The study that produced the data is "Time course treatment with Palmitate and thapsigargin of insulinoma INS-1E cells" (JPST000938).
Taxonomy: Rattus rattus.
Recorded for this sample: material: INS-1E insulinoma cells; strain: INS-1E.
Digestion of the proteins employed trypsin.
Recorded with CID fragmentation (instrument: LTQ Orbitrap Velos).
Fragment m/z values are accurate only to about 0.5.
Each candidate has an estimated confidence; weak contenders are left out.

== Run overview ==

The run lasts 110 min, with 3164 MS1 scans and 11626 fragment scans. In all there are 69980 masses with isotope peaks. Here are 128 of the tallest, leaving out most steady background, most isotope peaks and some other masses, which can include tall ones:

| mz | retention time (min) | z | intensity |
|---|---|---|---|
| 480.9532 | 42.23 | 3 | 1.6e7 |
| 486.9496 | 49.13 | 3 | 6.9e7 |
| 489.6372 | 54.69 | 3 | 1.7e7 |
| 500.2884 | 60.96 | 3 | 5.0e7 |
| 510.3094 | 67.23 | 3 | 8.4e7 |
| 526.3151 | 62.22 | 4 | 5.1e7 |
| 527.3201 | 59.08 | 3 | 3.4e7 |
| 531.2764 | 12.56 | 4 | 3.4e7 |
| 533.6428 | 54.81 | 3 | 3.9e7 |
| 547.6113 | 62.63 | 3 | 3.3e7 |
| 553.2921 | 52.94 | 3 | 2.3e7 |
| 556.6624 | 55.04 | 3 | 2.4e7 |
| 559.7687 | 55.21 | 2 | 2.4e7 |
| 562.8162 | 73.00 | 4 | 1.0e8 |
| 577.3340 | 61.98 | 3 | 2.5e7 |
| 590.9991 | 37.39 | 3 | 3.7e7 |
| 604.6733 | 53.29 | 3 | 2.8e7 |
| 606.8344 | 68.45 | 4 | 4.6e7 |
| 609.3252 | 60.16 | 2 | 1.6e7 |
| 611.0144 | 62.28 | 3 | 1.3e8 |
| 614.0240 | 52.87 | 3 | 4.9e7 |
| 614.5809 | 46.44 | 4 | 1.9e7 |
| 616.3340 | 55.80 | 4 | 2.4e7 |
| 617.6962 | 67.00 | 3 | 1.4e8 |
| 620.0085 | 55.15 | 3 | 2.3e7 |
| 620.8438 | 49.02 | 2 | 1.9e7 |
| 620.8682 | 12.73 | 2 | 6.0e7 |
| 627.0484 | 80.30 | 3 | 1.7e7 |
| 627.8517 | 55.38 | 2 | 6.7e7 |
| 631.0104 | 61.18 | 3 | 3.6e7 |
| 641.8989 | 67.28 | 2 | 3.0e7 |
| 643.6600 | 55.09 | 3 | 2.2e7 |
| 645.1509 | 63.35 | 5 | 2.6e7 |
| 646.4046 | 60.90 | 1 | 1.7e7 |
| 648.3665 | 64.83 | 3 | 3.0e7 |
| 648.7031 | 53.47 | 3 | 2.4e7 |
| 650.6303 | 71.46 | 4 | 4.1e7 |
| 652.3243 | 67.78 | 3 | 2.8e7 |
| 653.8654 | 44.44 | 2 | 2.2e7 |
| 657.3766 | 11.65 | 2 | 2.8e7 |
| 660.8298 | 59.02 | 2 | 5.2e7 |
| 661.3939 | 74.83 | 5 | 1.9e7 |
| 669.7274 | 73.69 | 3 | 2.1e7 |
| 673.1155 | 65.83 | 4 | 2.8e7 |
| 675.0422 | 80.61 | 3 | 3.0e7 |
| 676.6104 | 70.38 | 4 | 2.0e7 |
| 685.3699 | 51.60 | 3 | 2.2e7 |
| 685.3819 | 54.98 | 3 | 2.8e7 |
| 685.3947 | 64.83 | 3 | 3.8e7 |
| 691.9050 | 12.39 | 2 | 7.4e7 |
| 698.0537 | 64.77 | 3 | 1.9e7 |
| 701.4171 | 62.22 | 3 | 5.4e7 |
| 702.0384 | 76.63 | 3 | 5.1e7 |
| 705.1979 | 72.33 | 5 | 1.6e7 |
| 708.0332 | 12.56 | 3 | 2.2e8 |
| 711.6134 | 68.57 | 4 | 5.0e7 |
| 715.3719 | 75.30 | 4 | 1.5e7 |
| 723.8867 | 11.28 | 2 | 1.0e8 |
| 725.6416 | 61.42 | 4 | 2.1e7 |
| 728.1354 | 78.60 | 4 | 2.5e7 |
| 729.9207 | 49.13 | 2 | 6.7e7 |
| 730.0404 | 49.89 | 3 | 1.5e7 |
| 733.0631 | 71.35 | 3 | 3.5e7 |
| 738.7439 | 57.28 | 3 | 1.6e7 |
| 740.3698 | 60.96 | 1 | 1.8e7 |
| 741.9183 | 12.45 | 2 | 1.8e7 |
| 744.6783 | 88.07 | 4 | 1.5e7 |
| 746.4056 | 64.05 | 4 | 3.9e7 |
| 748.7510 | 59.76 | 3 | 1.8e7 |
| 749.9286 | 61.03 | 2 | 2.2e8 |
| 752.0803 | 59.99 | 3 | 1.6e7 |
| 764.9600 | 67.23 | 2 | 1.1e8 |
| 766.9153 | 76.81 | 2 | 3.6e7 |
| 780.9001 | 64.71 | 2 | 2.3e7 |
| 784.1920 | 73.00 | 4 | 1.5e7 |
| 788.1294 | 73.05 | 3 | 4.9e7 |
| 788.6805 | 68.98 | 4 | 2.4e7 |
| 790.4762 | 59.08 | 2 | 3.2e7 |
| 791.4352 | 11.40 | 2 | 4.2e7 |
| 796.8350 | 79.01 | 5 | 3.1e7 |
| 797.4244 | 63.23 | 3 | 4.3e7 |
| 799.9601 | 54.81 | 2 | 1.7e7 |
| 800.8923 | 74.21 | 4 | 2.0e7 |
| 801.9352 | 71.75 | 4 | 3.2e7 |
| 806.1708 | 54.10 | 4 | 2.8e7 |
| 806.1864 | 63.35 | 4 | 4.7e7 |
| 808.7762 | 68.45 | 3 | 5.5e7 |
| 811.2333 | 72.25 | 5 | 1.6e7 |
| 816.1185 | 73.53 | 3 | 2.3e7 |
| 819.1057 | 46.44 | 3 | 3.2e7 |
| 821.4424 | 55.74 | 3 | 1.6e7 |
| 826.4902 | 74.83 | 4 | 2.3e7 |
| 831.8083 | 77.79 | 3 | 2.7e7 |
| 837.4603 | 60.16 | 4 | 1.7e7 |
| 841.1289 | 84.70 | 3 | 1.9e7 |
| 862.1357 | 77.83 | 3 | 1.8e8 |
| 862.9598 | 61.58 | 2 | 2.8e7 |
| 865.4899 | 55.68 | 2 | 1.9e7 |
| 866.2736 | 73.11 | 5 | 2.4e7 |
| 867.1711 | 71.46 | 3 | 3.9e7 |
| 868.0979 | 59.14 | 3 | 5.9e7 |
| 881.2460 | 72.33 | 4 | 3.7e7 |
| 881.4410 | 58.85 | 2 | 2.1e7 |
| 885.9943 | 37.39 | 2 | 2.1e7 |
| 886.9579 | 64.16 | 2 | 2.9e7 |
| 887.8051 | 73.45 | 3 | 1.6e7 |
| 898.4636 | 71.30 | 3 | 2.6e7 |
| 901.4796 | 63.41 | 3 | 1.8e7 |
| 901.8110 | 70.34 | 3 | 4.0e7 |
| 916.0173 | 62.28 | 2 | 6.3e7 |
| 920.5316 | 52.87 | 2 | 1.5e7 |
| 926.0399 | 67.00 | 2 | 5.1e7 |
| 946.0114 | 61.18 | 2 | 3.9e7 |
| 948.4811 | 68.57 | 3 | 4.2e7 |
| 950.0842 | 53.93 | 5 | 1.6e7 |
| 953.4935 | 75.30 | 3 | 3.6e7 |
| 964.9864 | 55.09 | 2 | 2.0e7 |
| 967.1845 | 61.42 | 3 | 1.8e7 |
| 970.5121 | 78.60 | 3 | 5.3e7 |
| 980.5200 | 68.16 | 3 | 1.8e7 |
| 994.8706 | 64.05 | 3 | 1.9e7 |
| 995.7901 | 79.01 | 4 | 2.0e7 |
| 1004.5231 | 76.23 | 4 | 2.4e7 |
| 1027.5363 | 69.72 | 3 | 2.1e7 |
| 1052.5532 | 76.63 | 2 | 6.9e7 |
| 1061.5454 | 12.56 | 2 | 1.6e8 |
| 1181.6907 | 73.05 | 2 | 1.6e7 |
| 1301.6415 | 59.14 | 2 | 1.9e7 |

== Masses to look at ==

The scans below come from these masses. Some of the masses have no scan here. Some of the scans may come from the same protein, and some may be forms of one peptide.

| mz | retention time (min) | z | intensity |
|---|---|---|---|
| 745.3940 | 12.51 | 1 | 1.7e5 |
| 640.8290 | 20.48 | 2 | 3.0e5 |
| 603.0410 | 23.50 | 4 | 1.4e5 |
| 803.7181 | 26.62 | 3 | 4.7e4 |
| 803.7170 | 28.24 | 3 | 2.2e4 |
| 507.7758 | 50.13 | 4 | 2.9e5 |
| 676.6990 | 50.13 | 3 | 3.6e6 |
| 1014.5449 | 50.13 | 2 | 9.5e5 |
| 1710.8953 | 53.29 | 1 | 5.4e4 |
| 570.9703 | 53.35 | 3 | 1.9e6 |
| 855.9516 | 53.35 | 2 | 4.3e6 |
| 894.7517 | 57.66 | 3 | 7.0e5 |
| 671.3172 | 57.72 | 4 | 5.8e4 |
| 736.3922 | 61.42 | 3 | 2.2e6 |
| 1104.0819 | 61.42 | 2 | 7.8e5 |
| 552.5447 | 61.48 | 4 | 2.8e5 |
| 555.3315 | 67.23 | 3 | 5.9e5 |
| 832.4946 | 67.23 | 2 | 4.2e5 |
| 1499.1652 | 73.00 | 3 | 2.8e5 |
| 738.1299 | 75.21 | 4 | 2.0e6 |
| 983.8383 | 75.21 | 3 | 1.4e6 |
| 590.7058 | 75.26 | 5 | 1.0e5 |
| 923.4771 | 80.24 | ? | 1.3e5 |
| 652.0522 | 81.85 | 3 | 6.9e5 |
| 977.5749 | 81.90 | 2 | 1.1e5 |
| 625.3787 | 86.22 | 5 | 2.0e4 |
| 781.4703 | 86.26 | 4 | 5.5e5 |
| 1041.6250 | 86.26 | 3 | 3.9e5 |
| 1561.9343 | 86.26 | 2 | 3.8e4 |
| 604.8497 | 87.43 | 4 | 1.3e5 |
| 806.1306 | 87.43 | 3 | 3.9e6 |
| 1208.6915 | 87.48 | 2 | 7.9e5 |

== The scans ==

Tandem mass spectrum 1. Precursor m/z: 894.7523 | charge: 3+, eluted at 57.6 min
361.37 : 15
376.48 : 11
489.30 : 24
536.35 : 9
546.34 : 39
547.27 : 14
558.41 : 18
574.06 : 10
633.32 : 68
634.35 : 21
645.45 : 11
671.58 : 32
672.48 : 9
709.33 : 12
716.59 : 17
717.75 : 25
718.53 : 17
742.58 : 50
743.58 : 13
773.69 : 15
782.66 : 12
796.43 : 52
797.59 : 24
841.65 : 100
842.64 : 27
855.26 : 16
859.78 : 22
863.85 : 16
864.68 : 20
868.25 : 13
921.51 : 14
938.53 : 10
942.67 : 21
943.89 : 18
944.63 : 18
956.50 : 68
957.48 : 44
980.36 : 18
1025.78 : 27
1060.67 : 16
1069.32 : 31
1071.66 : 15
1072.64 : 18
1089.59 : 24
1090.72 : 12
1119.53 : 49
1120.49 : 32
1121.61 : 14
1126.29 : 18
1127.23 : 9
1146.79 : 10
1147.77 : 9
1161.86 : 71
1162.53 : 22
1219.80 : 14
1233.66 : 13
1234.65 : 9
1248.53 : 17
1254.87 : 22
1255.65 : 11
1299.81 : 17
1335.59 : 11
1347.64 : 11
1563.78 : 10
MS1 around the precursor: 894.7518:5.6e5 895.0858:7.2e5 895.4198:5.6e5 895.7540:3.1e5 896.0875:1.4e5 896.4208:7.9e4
Fragment annotation: 361.37 y3+ | 489.30 y5+ | 546.34 y6+ | 547.27 y6+ isotope | 558.41 b3+ | 574.06 b9++ | 633.32 y7+ | 634.35 y7+ isotope | 671.58 b4+ | 672.48 b4+ isotope | 742.58 b5+ | 743.58 b5+ isotope | 773.69 b13-H2O++ | 782.66 b13++ | 796.43 y8+ | 841.65 b6+ | 842.64 b6+ isotope | 921.51 y17++ | 942.67 b7+ | 956.50 y9+ | 957.48 y9+ isotope | 1025.78 b16++ | 1069.32 b17++ | 1071.66 b8-H2O+ | 1119.53 y10+ | 1120.49 y10+ isotope | 1126.29 b19++ | 1146.79 b9+ | 1161.86 b20++ | 1233.66 b10+ | 1234.65 b10+ isotope | 1248.53 y11+ | 1254.87 b22++ | 1335.59 y12+ | 1563.78 b13+
Best hit: [+304.2054]-GPVLAVTM[+15.9949]GSNSEYC[+57.0215]YSGGADAR, 99%
From: Striatin 4 (Strn4, A0A8I6AK86, Rattus norvegicus)

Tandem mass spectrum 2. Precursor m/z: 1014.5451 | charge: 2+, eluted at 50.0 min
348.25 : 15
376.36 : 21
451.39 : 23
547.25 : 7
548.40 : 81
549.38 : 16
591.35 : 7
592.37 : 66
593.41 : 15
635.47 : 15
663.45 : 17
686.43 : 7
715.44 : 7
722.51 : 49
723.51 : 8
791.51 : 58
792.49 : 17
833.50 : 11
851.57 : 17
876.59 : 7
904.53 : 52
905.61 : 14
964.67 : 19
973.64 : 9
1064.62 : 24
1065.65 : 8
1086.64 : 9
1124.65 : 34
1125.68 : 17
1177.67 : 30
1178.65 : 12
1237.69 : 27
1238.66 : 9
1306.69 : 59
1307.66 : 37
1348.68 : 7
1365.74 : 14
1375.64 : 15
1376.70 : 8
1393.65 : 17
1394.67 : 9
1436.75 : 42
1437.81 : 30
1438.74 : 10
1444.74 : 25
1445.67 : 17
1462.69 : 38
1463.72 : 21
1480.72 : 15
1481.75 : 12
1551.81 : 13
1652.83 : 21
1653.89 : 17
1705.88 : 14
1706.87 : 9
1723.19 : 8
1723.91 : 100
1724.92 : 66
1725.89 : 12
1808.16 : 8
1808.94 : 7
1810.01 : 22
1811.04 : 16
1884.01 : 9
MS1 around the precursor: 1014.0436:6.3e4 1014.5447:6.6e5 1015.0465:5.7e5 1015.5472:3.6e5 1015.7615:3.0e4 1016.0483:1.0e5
Fragment annotation: 348.25 a1+ | 376.36 b1+ | 451.39 y1+ | 548.40 y2+ | 549.38 y2+ isotope | 592.37 b3+ | 593.41 b3+ isotope | 635.47 y3+ | 663.45 b4+ | 722.51 y4+ | 723.51 y4+ isotope | 791.51 b5+ | 792.49 b5+ isotope | 833.50 y5-H2O+ | 851.57 y5+ | 876.59 a6+ | 904.53 b6+ | 905.61 b6+ isotope | 964.67 y6+ | 1064.62 b7+ | 1065.65 b7+ isotope | 1124.65 y7+ | 1125.68 y7+ isotope | 1177.67 b8+ | 1178.65 b8+ isotope | 1237.69 y8+ | 1238.66 y8+ isotope | 1306.69 b9+ | 1307.66 b9+ isotope | 1348.68 y9-NH3+ | 1365.74 y9+ | 1375.64 b10-H2O+ | 1393.65 b10+ | 1394.67 b10+ isotope | 1436.75 y10+ | 1437.81 y10+ isotope | 1462.69 b11-H2O+ | 1480.72 b11+ | 1481.75 b11+ isotope | 1551.81 y11+ | 1652.83 y12+ | 1653.89 y12+ isotope
Best hit: [+304.2054]-ATDAQLC[+57.0215]LESSPK[+304.2054], 99%
From: Neurobeachin (Nbea, A0A8I6AP41, Rattus norvegicus)

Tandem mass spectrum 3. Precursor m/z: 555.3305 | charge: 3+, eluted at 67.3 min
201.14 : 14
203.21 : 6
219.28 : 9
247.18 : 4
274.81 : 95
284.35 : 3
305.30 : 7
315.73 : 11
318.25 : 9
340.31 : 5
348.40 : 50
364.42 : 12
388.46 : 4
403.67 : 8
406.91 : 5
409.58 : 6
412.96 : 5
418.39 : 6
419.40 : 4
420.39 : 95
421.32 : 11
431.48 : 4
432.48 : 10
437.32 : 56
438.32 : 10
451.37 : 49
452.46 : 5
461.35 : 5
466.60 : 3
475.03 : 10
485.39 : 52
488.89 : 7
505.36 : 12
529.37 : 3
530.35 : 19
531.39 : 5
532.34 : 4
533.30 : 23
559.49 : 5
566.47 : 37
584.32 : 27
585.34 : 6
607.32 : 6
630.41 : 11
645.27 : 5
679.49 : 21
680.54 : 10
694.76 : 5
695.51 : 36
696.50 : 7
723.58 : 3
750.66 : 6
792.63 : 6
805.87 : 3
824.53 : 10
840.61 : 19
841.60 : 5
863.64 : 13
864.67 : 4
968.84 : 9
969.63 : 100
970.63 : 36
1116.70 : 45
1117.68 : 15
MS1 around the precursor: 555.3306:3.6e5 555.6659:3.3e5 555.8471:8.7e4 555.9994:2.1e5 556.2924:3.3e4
Fragment annotation: 274.81 y2++ | 315.73 b3++ | 348.40 y3++ | 364.42 b4++ | 412.96 y4++ | 420.39 b1+ | 421.32 b1+ isotope | 451.37 y1+ | 452.46 y1+ isotope | 485.39 b6++ | 505.36 a2+ | 530.35 y2-H2O+ | 533.30 b2+ | 566.47 y7++ | 607.32 b8++ | 630.41 b3+ | 695.51 y3+ | 696.50 y3+ isotope | 824.53 y4+ | 840.61 b5+ | 841.60 b5+ isotope | 969.63 b6+ | 970.63 b6+ isotope | 1116.70 b7+ | 1117.68 b7+ isotope
Best hit: [+304.2054]-DIPPLEFPK[+304.2054], 99%
From: Bromodomain PHD finger transcription factor (Bptf, A0A8I5ZVH2, Rattus norvegicus)

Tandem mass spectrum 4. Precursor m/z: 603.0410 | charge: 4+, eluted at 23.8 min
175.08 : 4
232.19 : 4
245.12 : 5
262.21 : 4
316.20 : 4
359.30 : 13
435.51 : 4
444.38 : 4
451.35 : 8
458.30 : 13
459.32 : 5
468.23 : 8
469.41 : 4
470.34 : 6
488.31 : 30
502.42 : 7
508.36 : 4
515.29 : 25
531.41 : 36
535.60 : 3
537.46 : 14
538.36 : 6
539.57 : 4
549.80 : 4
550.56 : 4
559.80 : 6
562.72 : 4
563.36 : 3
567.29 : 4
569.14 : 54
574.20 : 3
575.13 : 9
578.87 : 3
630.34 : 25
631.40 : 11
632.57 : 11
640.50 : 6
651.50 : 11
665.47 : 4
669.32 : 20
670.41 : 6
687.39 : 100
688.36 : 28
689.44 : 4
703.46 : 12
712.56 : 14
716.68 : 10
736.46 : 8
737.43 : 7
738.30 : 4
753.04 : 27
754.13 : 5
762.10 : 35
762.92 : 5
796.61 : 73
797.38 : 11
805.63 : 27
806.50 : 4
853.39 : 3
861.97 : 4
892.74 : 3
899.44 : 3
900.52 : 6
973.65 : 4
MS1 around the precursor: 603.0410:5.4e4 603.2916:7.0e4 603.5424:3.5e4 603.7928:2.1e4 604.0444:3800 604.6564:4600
Fragment annotation: 175.08 y1+ | 245.12 y2-NH3+ | 262.21 y2+ | 451.35 a2+ | 458.30 y4+ | 459.32 y4+ isotope | 515.29 y5+ | 537.46 y11++ | 630.34 y6+ | 631.40 y6+ isotope | 687.39 y7+ | 688.36 y7+ isotope | 703.46 b12-H2O++ | 712.56 b12++ | 753.04 b13-H2O++ | 762.10 b13++ | 796.61 b14-H2O++ | 805.63 b14++ | 861.97 b15++
Best hit: [+304.2054]-SSSGSEHSTDGSVSLGDGPVSR, 99%
From: La ribonucleoprotein 4 (Larp4, A0A8I6ABX4, Rattus norvegicus)

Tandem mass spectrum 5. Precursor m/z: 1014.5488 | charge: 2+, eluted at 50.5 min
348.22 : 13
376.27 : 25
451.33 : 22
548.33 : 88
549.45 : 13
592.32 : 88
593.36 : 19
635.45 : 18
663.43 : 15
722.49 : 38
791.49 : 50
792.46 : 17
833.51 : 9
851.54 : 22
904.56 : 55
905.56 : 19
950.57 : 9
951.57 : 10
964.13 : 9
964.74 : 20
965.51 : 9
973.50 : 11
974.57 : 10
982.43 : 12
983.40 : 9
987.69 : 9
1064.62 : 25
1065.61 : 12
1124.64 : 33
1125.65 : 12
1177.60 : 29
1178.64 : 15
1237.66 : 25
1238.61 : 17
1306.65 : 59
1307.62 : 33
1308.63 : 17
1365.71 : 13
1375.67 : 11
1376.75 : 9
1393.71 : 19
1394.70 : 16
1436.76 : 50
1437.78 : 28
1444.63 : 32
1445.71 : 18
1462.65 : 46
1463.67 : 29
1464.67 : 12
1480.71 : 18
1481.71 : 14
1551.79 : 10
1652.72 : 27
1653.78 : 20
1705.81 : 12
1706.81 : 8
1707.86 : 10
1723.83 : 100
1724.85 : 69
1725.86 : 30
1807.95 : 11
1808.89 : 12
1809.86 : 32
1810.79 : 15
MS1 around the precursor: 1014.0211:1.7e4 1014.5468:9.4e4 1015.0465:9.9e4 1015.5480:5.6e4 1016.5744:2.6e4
Same precursor as scan 2 and at about the same time. The peaks in common include that scan's y4+, y5+, y7+, y8+, y9+, y10+, y11+ and y12+.
Fragment annotation: 348.22 a1+ | 376.27 b1+ | 451.33 y1+ | 548.33 y2+ | 549.45 y2+ isotope | 592.32 b3+ | 593.36 b3+ isotope | 635.45 y3+ | 663.43 b4+ | 722.49 y4+ | 791.49 b5+ | 792.46 b5+ isotope | 833.51 y5-H2O+ | 851.54 y5+ | 904.56 b6+ | 905.56 b6+ isotope | 1064.62 b7+ | 1065.61 b7+ isotope | 1124.64 y7+ | 1125.65 y7+ isotope | 1177.60 b8+ | 1178.64 b8+ isotope | 1237.66 y8+ | 1238.61 y8+ isotope | 1306.65 b9+ | 1307.62 b9+ isotope | 1365.71 y9+ | 1375.67 b10-H2O+ | 1376.75 b10-H2O+ isotope | 1393.71 b10+ | 1394.70 b10+ isotope | 1436.76 y10+ | 1437.78 y10+ isotope | 1462.65 b11-H2O+ | 1480.71 b11+ | 1481.71 b11+ isotope | 1551.79 y11+ | 1652.72 y12+ | 1653.78 y12+ isotope
Best hit: [+304.2054]-ATDAQLC[+57.0215]LESSPK[+304.2054], 99%
From: Neurobeachin (Nbea, A0A8I6AP41, Rattus norvegicus)

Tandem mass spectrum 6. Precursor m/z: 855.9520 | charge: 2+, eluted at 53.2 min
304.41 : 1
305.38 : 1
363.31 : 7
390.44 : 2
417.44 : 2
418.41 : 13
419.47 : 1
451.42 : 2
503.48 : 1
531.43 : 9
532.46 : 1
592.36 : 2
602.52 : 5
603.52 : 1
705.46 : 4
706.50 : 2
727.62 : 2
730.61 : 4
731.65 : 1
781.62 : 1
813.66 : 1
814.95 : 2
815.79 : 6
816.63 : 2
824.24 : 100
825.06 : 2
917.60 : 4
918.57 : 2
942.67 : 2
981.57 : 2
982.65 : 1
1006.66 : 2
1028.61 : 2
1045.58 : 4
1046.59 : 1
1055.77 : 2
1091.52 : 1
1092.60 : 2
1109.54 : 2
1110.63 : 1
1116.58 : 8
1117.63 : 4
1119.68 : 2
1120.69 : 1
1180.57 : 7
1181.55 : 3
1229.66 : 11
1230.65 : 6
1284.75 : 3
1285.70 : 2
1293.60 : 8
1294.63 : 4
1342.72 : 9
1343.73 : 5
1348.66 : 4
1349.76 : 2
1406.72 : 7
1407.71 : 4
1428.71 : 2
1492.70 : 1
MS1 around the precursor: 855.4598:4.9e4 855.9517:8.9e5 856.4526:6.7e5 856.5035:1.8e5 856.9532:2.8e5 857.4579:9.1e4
Fragment annotation: 363.31 y3+ | 390.44 a1+ | 418.41 b1+ | 419.47 b1+ isotope | 531.43 b2+ | 532.46 b2+ isotope | 592.36 y5+ | 602.52 b3+ | 603.52 b3+ isotope | 705.46 y6+ | 706.50 y6+ isotope | 730.61 b4+ | 731.65 b4+ isotope | 1006.66 b6+ | 1109.54 y9+ | 1110.63 y9+ isotope | 1119.68 b7+ | 1120.69 b7+ isotope | 1180.57 y10+ | 1181.55 y10+ isotope | 1293.60 y11+ | 1294.63 y11+ isotope | 1348.66 b9+ | 1349.76 b9+ isotope
Best hit: [+304.2054]-LLAQM[+15.9949]EINDSTR, 99%
From: Neurobeachin (Nbea, A0A8I6AP41, Rattus norvegicus)

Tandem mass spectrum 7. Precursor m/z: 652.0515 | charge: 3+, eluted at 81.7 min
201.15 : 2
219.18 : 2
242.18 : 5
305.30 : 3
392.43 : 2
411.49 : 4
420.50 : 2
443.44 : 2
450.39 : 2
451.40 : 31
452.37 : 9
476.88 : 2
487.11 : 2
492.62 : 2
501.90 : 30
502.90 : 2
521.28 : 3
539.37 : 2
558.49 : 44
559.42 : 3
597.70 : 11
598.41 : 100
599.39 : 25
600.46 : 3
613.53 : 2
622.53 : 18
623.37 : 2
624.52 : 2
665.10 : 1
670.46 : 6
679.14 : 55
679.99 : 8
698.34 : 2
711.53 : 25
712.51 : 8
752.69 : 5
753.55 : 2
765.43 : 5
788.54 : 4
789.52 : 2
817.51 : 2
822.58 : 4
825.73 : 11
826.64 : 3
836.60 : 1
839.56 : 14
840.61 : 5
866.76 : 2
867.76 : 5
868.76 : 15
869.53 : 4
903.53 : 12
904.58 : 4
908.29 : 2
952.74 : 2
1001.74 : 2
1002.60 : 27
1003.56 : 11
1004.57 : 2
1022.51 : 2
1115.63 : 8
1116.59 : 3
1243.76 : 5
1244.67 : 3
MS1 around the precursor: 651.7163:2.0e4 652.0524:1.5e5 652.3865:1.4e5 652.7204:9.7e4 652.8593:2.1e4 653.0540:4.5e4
Fragment annotation: 420.50 y4++ | 443.44 b6-H2O++ | 451.40 y1+ | 501.90 b7++ | 521.28 b2+ | 558.49 b8++ | 598.41 y2+ | 599.39 y2+ isotope | 622.53 b9++ | 679.14 b10++ | 711.53 y3+ | 712.51 y3+ isotope | 752.69 b11++ | 788.54 b5+ | 789.52 b5+ isotope | 822.58 y4-NH3+ | 839.56 y4+ | 840.61 y4+ isotope | 903.53 b6+ | 904.58 b6+ isotope | 1002.60 b7+ | 1003.56 b7+ isotope | 1115.63 b8+ | 1116.59 b8+ isotope | 1243.76 b9+ | 1244.67 b9+ isotope
Best hit: [+304.2054]-SEGPIDVLQIFK[+304.2054], 99%
From: Poly [ADP-ribose] polymerase (Parp4, A0A096MK99, Rattus norvegicus)

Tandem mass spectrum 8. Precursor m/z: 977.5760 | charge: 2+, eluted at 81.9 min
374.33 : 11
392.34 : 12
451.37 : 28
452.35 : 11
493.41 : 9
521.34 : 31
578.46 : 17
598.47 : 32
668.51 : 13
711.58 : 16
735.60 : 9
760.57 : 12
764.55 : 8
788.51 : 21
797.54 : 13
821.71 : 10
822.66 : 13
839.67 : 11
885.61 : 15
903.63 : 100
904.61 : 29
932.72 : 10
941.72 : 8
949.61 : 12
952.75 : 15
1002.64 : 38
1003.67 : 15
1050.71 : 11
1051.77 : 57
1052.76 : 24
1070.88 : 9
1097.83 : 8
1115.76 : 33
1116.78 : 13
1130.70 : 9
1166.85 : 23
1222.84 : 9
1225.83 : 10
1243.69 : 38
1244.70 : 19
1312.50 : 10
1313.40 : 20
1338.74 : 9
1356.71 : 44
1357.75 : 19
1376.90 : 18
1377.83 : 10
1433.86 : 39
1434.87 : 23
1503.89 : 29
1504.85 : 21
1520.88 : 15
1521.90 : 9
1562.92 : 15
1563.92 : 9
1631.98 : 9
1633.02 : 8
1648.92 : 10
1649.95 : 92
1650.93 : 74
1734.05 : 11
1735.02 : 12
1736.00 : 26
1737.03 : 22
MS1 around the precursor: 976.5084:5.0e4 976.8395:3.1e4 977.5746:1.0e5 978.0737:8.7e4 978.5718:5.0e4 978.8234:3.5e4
The same neutral mass as scan 7, at another charge and at about the same time. Shared peaks include that scan's b6+, b7+, b8+, b9+, y1+, y2+, y3+ and y4+.
Fragment annotation: 392.34 b1+ | 451.37 y1+ | 452.35 y1+ isotope | 493.41 a2+ | 521.34 b2+ | 578.46 b3+ | 598.47 y2+ | 711.58 y3+ | 760.57 a5+ | 788.51 b5+ | 839.67 y4+ | 885.61 b6-H2O+ | 903.63 b6+ | 904.61 b6+ isotope | 952.75 y5+ | 1002.64 b7+ | 1003.67 b7+ isotope | 1051.77 y6+ | 1052.76 y6+ isotope | 1097.83 b8-H2O+ | 1115.76 b8+ | 1116.78 b8+ isotope | 1166.85 y7+ | 1225.83 b9-H2O+ | 1243.69 b9+ | 1244.70 b9+ isotope | 1338.74 b10-H2O+ | 1356.71 b10+ | 1357.75 b10+ isotope | 1376.90 y9+ | 1377.83 y9+ isotope | 1433.86 y10+ | 1434.87 y10+ isotope | 1503.89 b11+ | 1504.85 b11+ isotope | 1562.92 y11+ | 1563.92 y11+ isotope
Best hit: [+304.2054]-SEGPIDVLQIFK[+304.2054], 99%
From: Poly [ADP-ribose] polymerase (Parp4, A0A096MK99, Rattus norvegicus)

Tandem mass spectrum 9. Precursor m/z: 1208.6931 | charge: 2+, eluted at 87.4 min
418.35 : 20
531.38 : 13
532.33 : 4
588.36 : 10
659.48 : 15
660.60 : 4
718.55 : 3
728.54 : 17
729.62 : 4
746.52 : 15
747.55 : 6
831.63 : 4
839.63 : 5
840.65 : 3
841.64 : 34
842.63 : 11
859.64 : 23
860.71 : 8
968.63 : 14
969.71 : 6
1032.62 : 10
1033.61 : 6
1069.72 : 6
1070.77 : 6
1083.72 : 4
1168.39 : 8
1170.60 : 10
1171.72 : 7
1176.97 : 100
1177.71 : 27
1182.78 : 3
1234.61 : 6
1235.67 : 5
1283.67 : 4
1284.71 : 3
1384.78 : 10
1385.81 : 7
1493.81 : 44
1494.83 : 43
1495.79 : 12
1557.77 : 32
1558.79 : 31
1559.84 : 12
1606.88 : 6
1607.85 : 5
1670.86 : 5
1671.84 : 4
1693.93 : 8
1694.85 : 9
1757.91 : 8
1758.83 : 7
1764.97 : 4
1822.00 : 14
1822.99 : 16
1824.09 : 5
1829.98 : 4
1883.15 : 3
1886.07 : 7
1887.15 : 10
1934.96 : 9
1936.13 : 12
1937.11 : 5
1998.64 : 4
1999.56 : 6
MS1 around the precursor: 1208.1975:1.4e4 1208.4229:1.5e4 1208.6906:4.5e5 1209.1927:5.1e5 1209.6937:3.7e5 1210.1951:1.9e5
Fragment annotation: 418.35 b1+ | 531.38 b2+ | 532.33 b2+ isotope | 588.36 b3+ | 659.48 b4+ | 660.60 b4+ isotope | 718.55 a5+ | 728.54 b5-H2O+ | 729.62 b5-H2O+ isotope | 746.52 b5+ | 747.55 b5+ isotope | 831.63 a6+ | 841.64 b6-H2O+ | 842.63 b6-H2O+ isotope | 859.64 b6+ | 860.71 b6+ isotope | 1032.62 y8+ | 1033.61 y8+ isotope | 1069.72 b8+ | 1070.77 b8+ isotope | 1182.78 b9+ | 1234.61 y10+ | 1235.67 y10+ isotope | 1384.78 b11+ | 1385.81 b11+ isotope | 1557.77 y13+ | 1558.79 y13+ isotope | 1670.86 y14+ | 1671.84 y14+ isotope | 1757.91 y15+ | 1758.83 y15+ isotope | 1883.15 b15+ | 1886.07 y17+
Best hit: [+304.2054]-LLGASLPLLSDEQLQLVM[+15.9949]R, 99%
From: Myb-binding protein 1A (Mybbp1a, O35821, Rattus norvegicus)

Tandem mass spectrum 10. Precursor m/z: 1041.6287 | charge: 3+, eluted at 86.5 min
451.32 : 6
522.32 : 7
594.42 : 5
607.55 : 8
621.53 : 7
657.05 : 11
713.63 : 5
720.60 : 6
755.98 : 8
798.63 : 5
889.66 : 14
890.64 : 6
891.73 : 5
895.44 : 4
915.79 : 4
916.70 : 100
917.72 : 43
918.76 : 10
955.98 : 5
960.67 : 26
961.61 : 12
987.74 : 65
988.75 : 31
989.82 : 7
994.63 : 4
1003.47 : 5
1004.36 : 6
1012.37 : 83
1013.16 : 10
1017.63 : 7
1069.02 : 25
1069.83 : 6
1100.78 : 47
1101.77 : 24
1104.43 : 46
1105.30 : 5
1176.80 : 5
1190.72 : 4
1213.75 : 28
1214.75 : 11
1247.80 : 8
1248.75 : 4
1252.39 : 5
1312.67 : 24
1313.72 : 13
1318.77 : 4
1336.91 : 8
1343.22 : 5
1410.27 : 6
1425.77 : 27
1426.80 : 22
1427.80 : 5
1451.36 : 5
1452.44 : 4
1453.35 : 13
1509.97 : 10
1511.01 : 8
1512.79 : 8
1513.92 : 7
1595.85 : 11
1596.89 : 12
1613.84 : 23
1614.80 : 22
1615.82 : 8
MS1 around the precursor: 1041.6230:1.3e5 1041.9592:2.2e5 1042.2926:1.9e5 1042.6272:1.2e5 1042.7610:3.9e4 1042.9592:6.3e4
Fragment annotation: 451.32 y1+ | 522.32 y2+ | 607.55 y9++ or b9++ | 621.53 y3+ | 657.05 b10++ | 720.60 y4+ | 798.63 b13-H2O++ | 889.66 b5+ | 890.64 b5+ isotope | 916.70 y6+ | 917.72 y6+ isotope | 960.67 b6+ | 961.61 b6+ isotope | 987.74 y7+ | 988.75 y7+ isotope | 1012.37 b17++ | 1017.63 b7+ | 1069.02 b18++ | 1100.78 y8+ | 1101.77 y8+ isotope | 1104.43 b19++ | 1213.75 b9+ or y9+ | 1312.67 b10+ | 1313.72 b10+ isotope | 1425.77 b11+ | 1426.80 b11+ isotope | 1509.97 y12+ | 1511.01 y12+ isotope | 1512.79 b12+ | 1513.92 b12+ isotope | 1613.84 b13+ | 1614.80 b13+ isotope
Best hit: [+304.2054]-EIDNLAGPVVLSTPAQLIAPVVVAK[+304.2054], 99%
From: Neurobeachin (Nbea, A0A8I6AP41, Rattus norvegicus)

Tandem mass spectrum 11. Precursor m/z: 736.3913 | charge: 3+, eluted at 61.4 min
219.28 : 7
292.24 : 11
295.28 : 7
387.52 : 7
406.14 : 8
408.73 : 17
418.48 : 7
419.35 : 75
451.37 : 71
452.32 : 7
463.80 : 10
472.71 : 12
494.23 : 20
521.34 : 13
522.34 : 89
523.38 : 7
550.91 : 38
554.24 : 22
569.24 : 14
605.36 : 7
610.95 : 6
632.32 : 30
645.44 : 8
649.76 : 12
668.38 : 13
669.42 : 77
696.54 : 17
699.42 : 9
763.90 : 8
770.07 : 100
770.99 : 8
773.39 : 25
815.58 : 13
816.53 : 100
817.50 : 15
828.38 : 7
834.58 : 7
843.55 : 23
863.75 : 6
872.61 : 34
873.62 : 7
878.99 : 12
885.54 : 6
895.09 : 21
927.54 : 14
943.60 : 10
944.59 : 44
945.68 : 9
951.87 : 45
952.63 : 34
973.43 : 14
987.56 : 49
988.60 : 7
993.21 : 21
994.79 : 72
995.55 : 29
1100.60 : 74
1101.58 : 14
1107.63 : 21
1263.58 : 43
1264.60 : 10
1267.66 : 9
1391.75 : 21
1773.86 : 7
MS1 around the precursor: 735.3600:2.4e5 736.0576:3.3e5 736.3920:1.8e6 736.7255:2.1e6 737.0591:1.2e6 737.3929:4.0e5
Fragment annotation: 408.73 y4++ | 419.35 b1+ | 451.37 y1+ | 452.32 y1+ isotope | 472.71 y5++ | 494.23 b6++ | 522.34 y2+ | 523.38 y2+ isotope | 550.91 b7++ | 554.24 y6++ | 610.95 y7++ | 632.32 b8++ | 645.44 b3+ | 668.38 y8++ | 669.42 y3+ | 696.54 b9++ | 770.07 b10++ | 773.39 b4+ | 816.53 y4+ | 817.50 y4+ isotope | 834.58 b11-H2O++ | 843.55 b11++ | 872.61 b5+ | 873.62 b5+ isotope | 878.99 b12++ | 895.09 y12++ | 927.54 y5-NH3+ | 944.59 y5+ | 945.68 y5+ isotope | 987.56 b6+ | 988.60 b6+ isotope | 1100.60 b7+ | 1101.58 b7+ isotope | 1107.63 y6+ | 1263.58 b8+ | 1264.60 b8+ isotope | 1391.75 b9+
Best hit: [+304.2054]-NPEQVDLYQFM[+15.9949]AK[+304.2054], 99%
From: Methionine--tRNA ligase, cytoplasmic (Mars1, D3Z941, Rattus norvegicus)

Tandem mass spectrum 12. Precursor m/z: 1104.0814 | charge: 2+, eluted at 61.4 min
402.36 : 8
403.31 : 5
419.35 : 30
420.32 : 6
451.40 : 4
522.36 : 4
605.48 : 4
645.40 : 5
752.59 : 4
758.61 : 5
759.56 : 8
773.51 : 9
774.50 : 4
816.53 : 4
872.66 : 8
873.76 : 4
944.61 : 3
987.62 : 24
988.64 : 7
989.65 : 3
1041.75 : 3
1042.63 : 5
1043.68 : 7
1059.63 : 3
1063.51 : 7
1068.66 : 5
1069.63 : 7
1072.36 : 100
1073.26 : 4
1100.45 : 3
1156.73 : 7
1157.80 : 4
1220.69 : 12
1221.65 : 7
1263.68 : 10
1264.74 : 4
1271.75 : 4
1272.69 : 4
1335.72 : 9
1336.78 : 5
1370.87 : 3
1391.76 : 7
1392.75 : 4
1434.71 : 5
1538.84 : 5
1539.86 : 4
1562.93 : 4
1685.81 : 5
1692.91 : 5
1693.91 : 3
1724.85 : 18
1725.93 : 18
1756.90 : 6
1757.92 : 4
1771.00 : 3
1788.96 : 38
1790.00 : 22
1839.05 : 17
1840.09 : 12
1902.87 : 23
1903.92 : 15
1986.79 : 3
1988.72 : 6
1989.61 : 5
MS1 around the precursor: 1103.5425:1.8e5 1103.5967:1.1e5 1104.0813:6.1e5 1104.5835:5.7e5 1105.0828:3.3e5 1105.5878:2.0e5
Same neutral mass as scan 11, in a different charge state and at about the same time. Recurring here: that scan's b5+, b6+, b8+, b9+, y1+, y2+, y4+ and y5+.
Fragment annotation: 419.35 b1+ | 420.32 b1+ isotope | 451.40 y1+ | 522.36 y2+ | 645.40 b3+ | 773.51 b4+ | 774.50 b4+ isotope | 816.53 y4+ | 872.66 b5+ | 873.76 b5+ isotope | 944.61 y5+ | 987.62 b6+ | 988.64 b6+ isotope | 1220.69 y7+ | 1221.65 y7+ isotope | 1263.68 b8+ | 1264.74 b8+ isotope | 1335.72 y8+ | 1336.78 y8+ isotope | 1391.76 b9+ | 1392.75 b9+ isotope | 1434.71 y9+ | 1538.84 b10+ | 1539.86 b10+ isotope | 1562.93 y10+ | 1685.81 b11+ | 1756.90 b12+ | 1757.92 b12+ isotope | 1771.00 y12-H2O+ | 1788.96 y12+ | 1790.00 y12+ isotope
Best hit: [+304.2054]-NPEQVDLYQFM[+15.9949]AK[+304.2054], 99%
From: Methionine--tRNA ligase, cytoplasmic (Mars1, D3Z941, Rattus norvegicus)

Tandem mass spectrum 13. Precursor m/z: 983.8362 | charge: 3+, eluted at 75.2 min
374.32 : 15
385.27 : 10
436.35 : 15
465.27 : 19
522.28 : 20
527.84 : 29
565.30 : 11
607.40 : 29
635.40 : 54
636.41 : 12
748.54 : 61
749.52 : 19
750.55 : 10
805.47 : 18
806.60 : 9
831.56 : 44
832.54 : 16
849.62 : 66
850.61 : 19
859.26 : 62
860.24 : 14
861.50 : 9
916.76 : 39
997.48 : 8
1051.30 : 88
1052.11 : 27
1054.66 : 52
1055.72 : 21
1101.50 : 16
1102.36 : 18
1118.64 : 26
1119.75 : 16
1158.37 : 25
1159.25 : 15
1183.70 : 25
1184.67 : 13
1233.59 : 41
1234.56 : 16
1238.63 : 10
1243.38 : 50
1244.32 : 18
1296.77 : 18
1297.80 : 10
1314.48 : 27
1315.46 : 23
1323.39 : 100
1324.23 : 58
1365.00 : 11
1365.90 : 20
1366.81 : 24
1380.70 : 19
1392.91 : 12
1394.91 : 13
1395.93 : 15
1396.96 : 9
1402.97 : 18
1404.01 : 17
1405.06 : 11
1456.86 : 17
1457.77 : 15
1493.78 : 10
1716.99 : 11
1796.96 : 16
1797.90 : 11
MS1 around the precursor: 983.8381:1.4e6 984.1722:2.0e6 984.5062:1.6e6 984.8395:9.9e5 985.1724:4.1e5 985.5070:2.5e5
Fragment annotation: 436.35 y3+ | 465.27 b1+ | 522.28 b2+ | 527.84 y6++ | 565.30 y4+ | 607.40 a3+ | 635.40 b3+ | 636.41 b3+ isotope | 748.54 b4+ | 749.52 b4+ isotope | 831.56 b5-H2O+ | 832.54 b5-H2O+ isotope | 849.62 b5+ | 850.61 b5+ isotope | 859.26 y11++ | 916.76 y12++ | 997.48 y5+ | 1051.30 y15++ | 1054.66 y6+ | 1055.72 y6+ isotope | 1101.50 y16++ | 1118.64 b8+ | 1119.75 b8+ isotope | 1158.37 y17++ | 1183.70 y7+ | 1184.67 y7+ isotope | 1233.59 b9+ | 1234.56 b9+ isotope | 1243.38 y19++ | 1296.77 y8+ | 1297.80 y8+ isotope | 1380.70 b10+ | 1456.86 y9+ | 1457.77 y9+ isotope | 1493.78 b11+ | 1716.99 y11+
Best hit: [+304.2054]-C[+57.0215]GILTPGDDFLC[+57.0215]LEGK[+304.2054]EFNR, 99%
From: Plasma membrane calcium-transporting ATPase 4 (Atp2b4, Q64542, Rattus norvegicus)

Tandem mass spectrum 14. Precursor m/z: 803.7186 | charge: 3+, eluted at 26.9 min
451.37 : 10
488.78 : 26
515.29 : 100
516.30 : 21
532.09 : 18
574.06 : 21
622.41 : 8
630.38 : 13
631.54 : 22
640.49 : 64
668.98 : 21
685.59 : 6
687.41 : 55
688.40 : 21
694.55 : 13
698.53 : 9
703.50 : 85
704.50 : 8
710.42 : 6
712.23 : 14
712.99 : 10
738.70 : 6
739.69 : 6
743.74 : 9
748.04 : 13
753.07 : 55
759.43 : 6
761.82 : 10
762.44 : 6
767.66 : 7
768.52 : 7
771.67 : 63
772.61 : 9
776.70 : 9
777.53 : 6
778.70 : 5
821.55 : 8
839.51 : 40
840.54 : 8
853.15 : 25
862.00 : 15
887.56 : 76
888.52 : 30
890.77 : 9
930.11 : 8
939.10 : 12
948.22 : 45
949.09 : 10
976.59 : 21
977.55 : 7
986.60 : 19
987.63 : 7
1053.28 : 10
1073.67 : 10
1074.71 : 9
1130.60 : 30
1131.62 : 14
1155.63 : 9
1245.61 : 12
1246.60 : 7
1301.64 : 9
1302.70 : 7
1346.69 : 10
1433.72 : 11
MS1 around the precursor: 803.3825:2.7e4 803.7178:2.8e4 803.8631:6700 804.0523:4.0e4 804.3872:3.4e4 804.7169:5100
Same neutral mass as scan 4, at another charge, but 3 min later. Recurring here: scan 4's b12++, b13++, b15++, y5+, y6+ and y7+.
Fragment annotation: 451.37 a2+ | 488.78 b7++ | 515.29 y5+ | 516.30 y5+ isotope | 630.38 y6+ | 640.49 b10++ | 668.98 b11++ | 687.41 y7+ | 688.40 y7+ isotope | 703.50 b12-H2O++ | 710.42 b5+ | 712.23 b12++ | 753.07 b13-H2O++ | 761.82 b13++ | 821.55 b6-H2O+ | 839.51 b6+ | 840.54 b6+ isotope | 853.15 b15-H2O++ | 862.00 b15++ | 887.56 y9+ | 888.52 y9+ isotope | 890.77 b16++ | 939.10 b17-H2O++ | 948.22 b17++ | 976.59 b7+ or b18++ | 986.60 y10+ | 987.63 y10+ isotope | 1073.67 y11+ | 1130.60 y12+ | 1131.62 y12+ isotope | 1245.61 y13+ | 1246.60 y13+ isotope | 1346.69 y14+ | 1433.72 y15+
Best hit: [+304.2054]-SSSGSEHSTDGSVSLGDGPVSR, 99%
From: La ribonucleoprotein 4 (Larp4, A0A8I6ABX4, Rattus norvegicus)

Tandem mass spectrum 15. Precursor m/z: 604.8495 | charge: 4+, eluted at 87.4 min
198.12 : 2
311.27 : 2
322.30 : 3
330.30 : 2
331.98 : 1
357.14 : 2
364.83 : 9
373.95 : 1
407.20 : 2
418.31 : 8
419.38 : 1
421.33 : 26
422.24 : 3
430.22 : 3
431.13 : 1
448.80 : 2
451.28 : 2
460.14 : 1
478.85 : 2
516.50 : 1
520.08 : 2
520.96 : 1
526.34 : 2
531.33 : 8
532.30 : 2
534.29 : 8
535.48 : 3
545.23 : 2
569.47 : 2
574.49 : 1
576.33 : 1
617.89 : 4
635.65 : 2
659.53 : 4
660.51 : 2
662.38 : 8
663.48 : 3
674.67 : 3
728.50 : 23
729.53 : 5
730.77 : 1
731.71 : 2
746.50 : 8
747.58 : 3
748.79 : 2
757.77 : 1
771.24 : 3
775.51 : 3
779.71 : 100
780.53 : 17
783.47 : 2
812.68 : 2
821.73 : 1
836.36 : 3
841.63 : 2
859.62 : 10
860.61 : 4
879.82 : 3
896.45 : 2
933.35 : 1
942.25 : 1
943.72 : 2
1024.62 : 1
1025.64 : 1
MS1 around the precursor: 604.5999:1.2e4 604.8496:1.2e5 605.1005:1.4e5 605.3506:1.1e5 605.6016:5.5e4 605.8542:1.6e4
Same neutral mass as scan 9, at another charge and at about the same time. Recurring here: that scan's b1+, b2+, b4+, b5+ and b6+.
Fragment annotation: 322.30 y2+ | 418.31 b1+ | 419.38 b1+ isotope | 421.33 y3+ | 422.24 y3+ isotope | 531.33 b2+ | 532.30 b2+ isotope | 534.29 y4+ | 535.48 y4+ isotope | 617.89 y10++ | 659.53 b4+ | 660.51 b4+ isotope | 662.38 y5+ | 663.48 y5+ isotope | 674.67 y11++ | 728.50 b5-H2O+ | 729.53 b5-H2O+ isotope | 746.50 b5+ | 747.58 b5+ isotope | 775.51 y6+ | 779.71 y13++ | 859.62 b6+ | 860.61 b6+ isotope
Best hit: [+304.2054]-LLGASLPLLSDEQLQLVM[+15.9949]R, 99%
From: Myb-binding protein 1A (Mybbp1a, O35821, Rattus norvegicus)

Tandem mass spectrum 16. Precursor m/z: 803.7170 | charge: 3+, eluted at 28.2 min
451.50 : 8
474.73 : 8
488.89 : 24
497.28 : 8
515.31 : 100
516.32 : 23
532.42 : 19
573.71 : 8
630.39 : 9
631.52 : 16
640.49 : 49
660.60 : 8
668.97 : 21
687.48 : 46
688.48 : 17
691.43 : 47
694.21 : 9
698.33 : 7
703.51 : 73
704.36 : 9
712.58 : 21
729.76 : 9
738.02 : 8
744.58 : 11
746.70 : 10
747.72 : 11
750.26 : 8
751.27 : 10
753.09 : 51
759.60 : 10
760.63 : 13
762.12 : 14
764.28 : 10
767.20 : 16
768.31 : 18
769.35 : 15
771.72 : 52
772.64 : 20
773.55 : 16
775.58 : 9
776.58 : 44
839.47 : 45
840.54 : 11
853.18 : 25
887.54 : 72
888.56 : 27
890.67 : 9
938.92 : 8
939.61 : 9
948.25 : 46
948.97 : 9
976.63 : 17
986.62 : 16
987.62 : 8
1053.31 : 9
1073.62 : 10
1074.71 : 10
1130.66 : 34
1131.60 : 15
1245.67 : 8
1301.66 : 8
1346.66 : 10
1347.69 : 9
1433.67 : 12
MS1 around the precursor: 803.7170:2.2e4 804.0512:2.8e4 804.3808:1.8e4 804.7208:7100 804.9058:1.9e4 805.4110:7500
Same precursor as scan 14. Shared peaks include scan 14's y7+, y9+, y10+, y11+, y12+, y13+, y14+ and y15+.
Fragment annotation: 451.50 a2+ | 488.89 b7++ | 497.28 y5-H2O+ | 515.31 y5+ | 516.32 y5+ isotope | 532.42 b8++ | 630.39 y6+ | 640.49 b10++ | 668.97 b11++ | 687.48 y7+ | 688.48 y7+ isotope | 703.51 b12-H2O++ | 712.58 b12++ | 753.09 b13-H2O++ | 762.12 b13++ | 839.47 b6+ | 840.54 b6+ isotope | 853.18 b15-H2O++ | 887.54 y9+ | 888.56 y9+ isotope | 890.67 b16++ | 948.25 b17++ | 976.63 b7+ or b18++ | 986.62 y10+ | 987.62 y10+ isotope | 1073.62 y11+ | 1074.71 b20++ | 1130.66 y12+ | 1131.60 y12+ isotope | 1245.67 y13+ | 1346.66 y14+ | 1347.69 y14+ isotope | 1433.67 y15+
Best hit: [+304.2054]-SSSGSEHSTDGSVSLGDGPVSR, 99%
From: La ribonucleoprotein 4 (Larp4, A0A8I6ABX4, Rattus norvegicus)

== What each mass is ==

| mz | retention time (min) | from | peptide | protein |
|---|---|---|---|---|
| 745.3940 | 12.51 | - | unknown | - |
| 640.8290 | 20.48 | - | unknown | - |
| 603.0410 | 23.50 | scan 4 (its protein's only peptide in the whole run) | [+304.2054]-SSSGSEHSTDGSVSLGDGPVSR | Larp4 (rests on one peptide) |
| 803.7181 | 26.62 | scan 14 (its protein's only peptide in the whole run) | [+304.2054]-SSSGSEHSTDGSVSLGDGPVSR | Larp4 (rests on one peptide) |
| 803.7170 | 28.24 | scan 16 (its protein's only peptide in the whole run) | [+304.2054]-SSSGSEHSTDGSVSLGDGPVSR | Larp4 (rests on one peptide) |
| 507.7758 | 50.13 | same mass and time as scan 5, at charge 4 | [+304.2054]-ATDAQLC[+57.0215]LESSPK[+304.2054] | Nbea |
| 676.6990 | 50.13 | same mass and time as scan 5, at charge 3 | [+304.2054]-ATDAQLC[+57.0215]LESSPK[+304.2054] | Nbea |
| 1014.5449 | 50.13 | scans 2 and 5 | [+304.2054]-ATDAQLC[+57.0215]LESSPK[+304.2054] | Nbea |
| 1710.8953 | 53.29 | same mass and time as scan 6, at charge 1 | [+304.2054]-LLAQM[+15.9949]EINDSTR | Nbea |
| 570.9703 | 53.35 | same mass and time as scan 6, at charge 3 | [+304.2054]-LLAQM[+15.9949]EINDSTR | Nbea |
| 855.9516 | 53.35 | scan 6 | [+304.2054]-LLAQM[+15.9949]EINDSTR | Nbea |
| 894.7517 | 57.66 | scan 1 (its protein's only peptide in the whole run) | [+304.2054]-GPVLAVTM[+15.9949]GSNSEYC[+57.0215]YSGGADAR | Strn4 (rests on one peptide) |
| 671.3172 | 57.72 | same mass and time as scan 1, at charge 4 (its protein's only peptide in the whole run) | [+304.2054]-GPVLAVTM[+15.9949]GSNSEYC[+57.0215]YSGGADAR | Strn4 (rests on one peptide) |
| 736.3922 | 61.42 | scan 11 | [+304.2054]-NPEQVDLYQFM[+15.9949]AK[+304.2054] | Mars1 |
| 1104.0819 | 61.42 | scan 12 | [+304.2054]-NPEQVDLYQFM[+15.9949]AK[+304.2054] | Mars1 |
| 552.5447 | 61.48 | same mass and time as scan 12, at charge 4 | [+304.2054]-NPEQVDLYQFM[+15.9949]AK[+304.2054] | Mars1 |
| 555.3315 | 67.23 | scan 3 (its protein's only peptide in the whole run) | [+304.2054]-DIPPLEFPK[+304.2054] | Bptf (rests on one peptide) |
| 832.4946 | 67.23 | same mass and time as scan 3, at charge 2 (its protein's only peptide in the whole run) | [+304.2054]-DIPPLEFPK[+304.2054] | Bptf (rests on one peptide) |
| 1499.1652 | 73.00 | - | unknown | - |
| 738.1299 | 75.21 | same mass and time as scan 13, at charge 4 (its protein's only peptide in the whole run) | [+304.2054]-C[+57.0215]GILTPGDDFLC[+57.0215]LEGK[+304.2054]EFNR | Atp2b4 (rests on one peptide) |
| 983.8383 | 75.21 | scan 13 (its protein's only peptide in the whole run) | [+304.2054]-C[+57.0215]GILTPGDDFLC[+57.0215]LEGK[+304.2054]EFNR | Atp2b4 (rests on one peptide) |
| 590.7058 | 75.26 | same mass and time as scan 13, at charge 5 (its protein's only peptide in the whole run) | [+304.2054]-C[+57.0215]GILTPGDDFLC[+57.0215]LEGK[+304.2054]EFNR | Atp2b4 (rests on one peptide) |
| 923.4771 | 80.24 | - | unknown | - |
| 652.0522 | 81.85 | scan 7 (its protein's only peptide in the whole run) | [+304.2054]-SEGPIDVLQIFK[+304.2054] | Parp4 (rests on one peptide) |
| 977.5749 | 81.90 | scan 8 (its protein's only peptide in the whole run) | [+304.2054]-SEGPIDVLQIFK[+304.2054] | Parp4 (rests on one peptide) |
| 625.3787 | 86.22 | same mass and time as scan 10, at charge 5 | [+304.2054]-EIDNLAGPVVLSTPAQLIAPVVVAK[+304.2054] | Nbea |
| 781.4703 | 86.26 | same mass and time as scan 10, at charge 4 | [+304.2054]-EIDNLAGPVVLSTPAQLIAPVVVAK[+304.2054] | Nbea |
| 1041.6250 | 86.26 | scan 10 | [+304.2054]-EIDNLAGPVVLSTPAQLIAPVVVAK[+304.2054] | Nbea |
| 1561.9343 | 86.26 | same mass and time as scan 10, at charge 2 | [+304.2054]-EIDNLAGPVVLSTPAQLIAPVVVAK[+304.2054] | Nbea |
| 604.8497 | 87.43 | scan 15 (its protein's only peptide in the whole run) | [+304.2054]-LLGASLPLLSDEQLQLVM[+15.9949]R | Mybbp1a (rests on one peptide) |
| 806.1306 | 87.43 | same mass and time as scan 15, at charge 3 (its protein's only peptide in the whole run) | [+304.2054]-LLGASLPLLSDEQLQLVM[+15.9949]R | Mybbp1a (rests on one peptide) |
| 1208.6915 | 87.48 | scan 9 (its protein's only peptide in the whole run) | [+304.2054]-LLGASLPLLSDEQLQLVM[+15.9949]R | Mybbp1a (rests on one peptide) |

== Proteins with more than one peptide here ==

- Scans 2, 5, 6 and 10: 3 peptides of Neurobeachin (Nbea, A0A8I6AP41, Rattus norvegicus). These scans cover residues 443-455, 2133-2157 and 2865-2876 of its 2956 residues.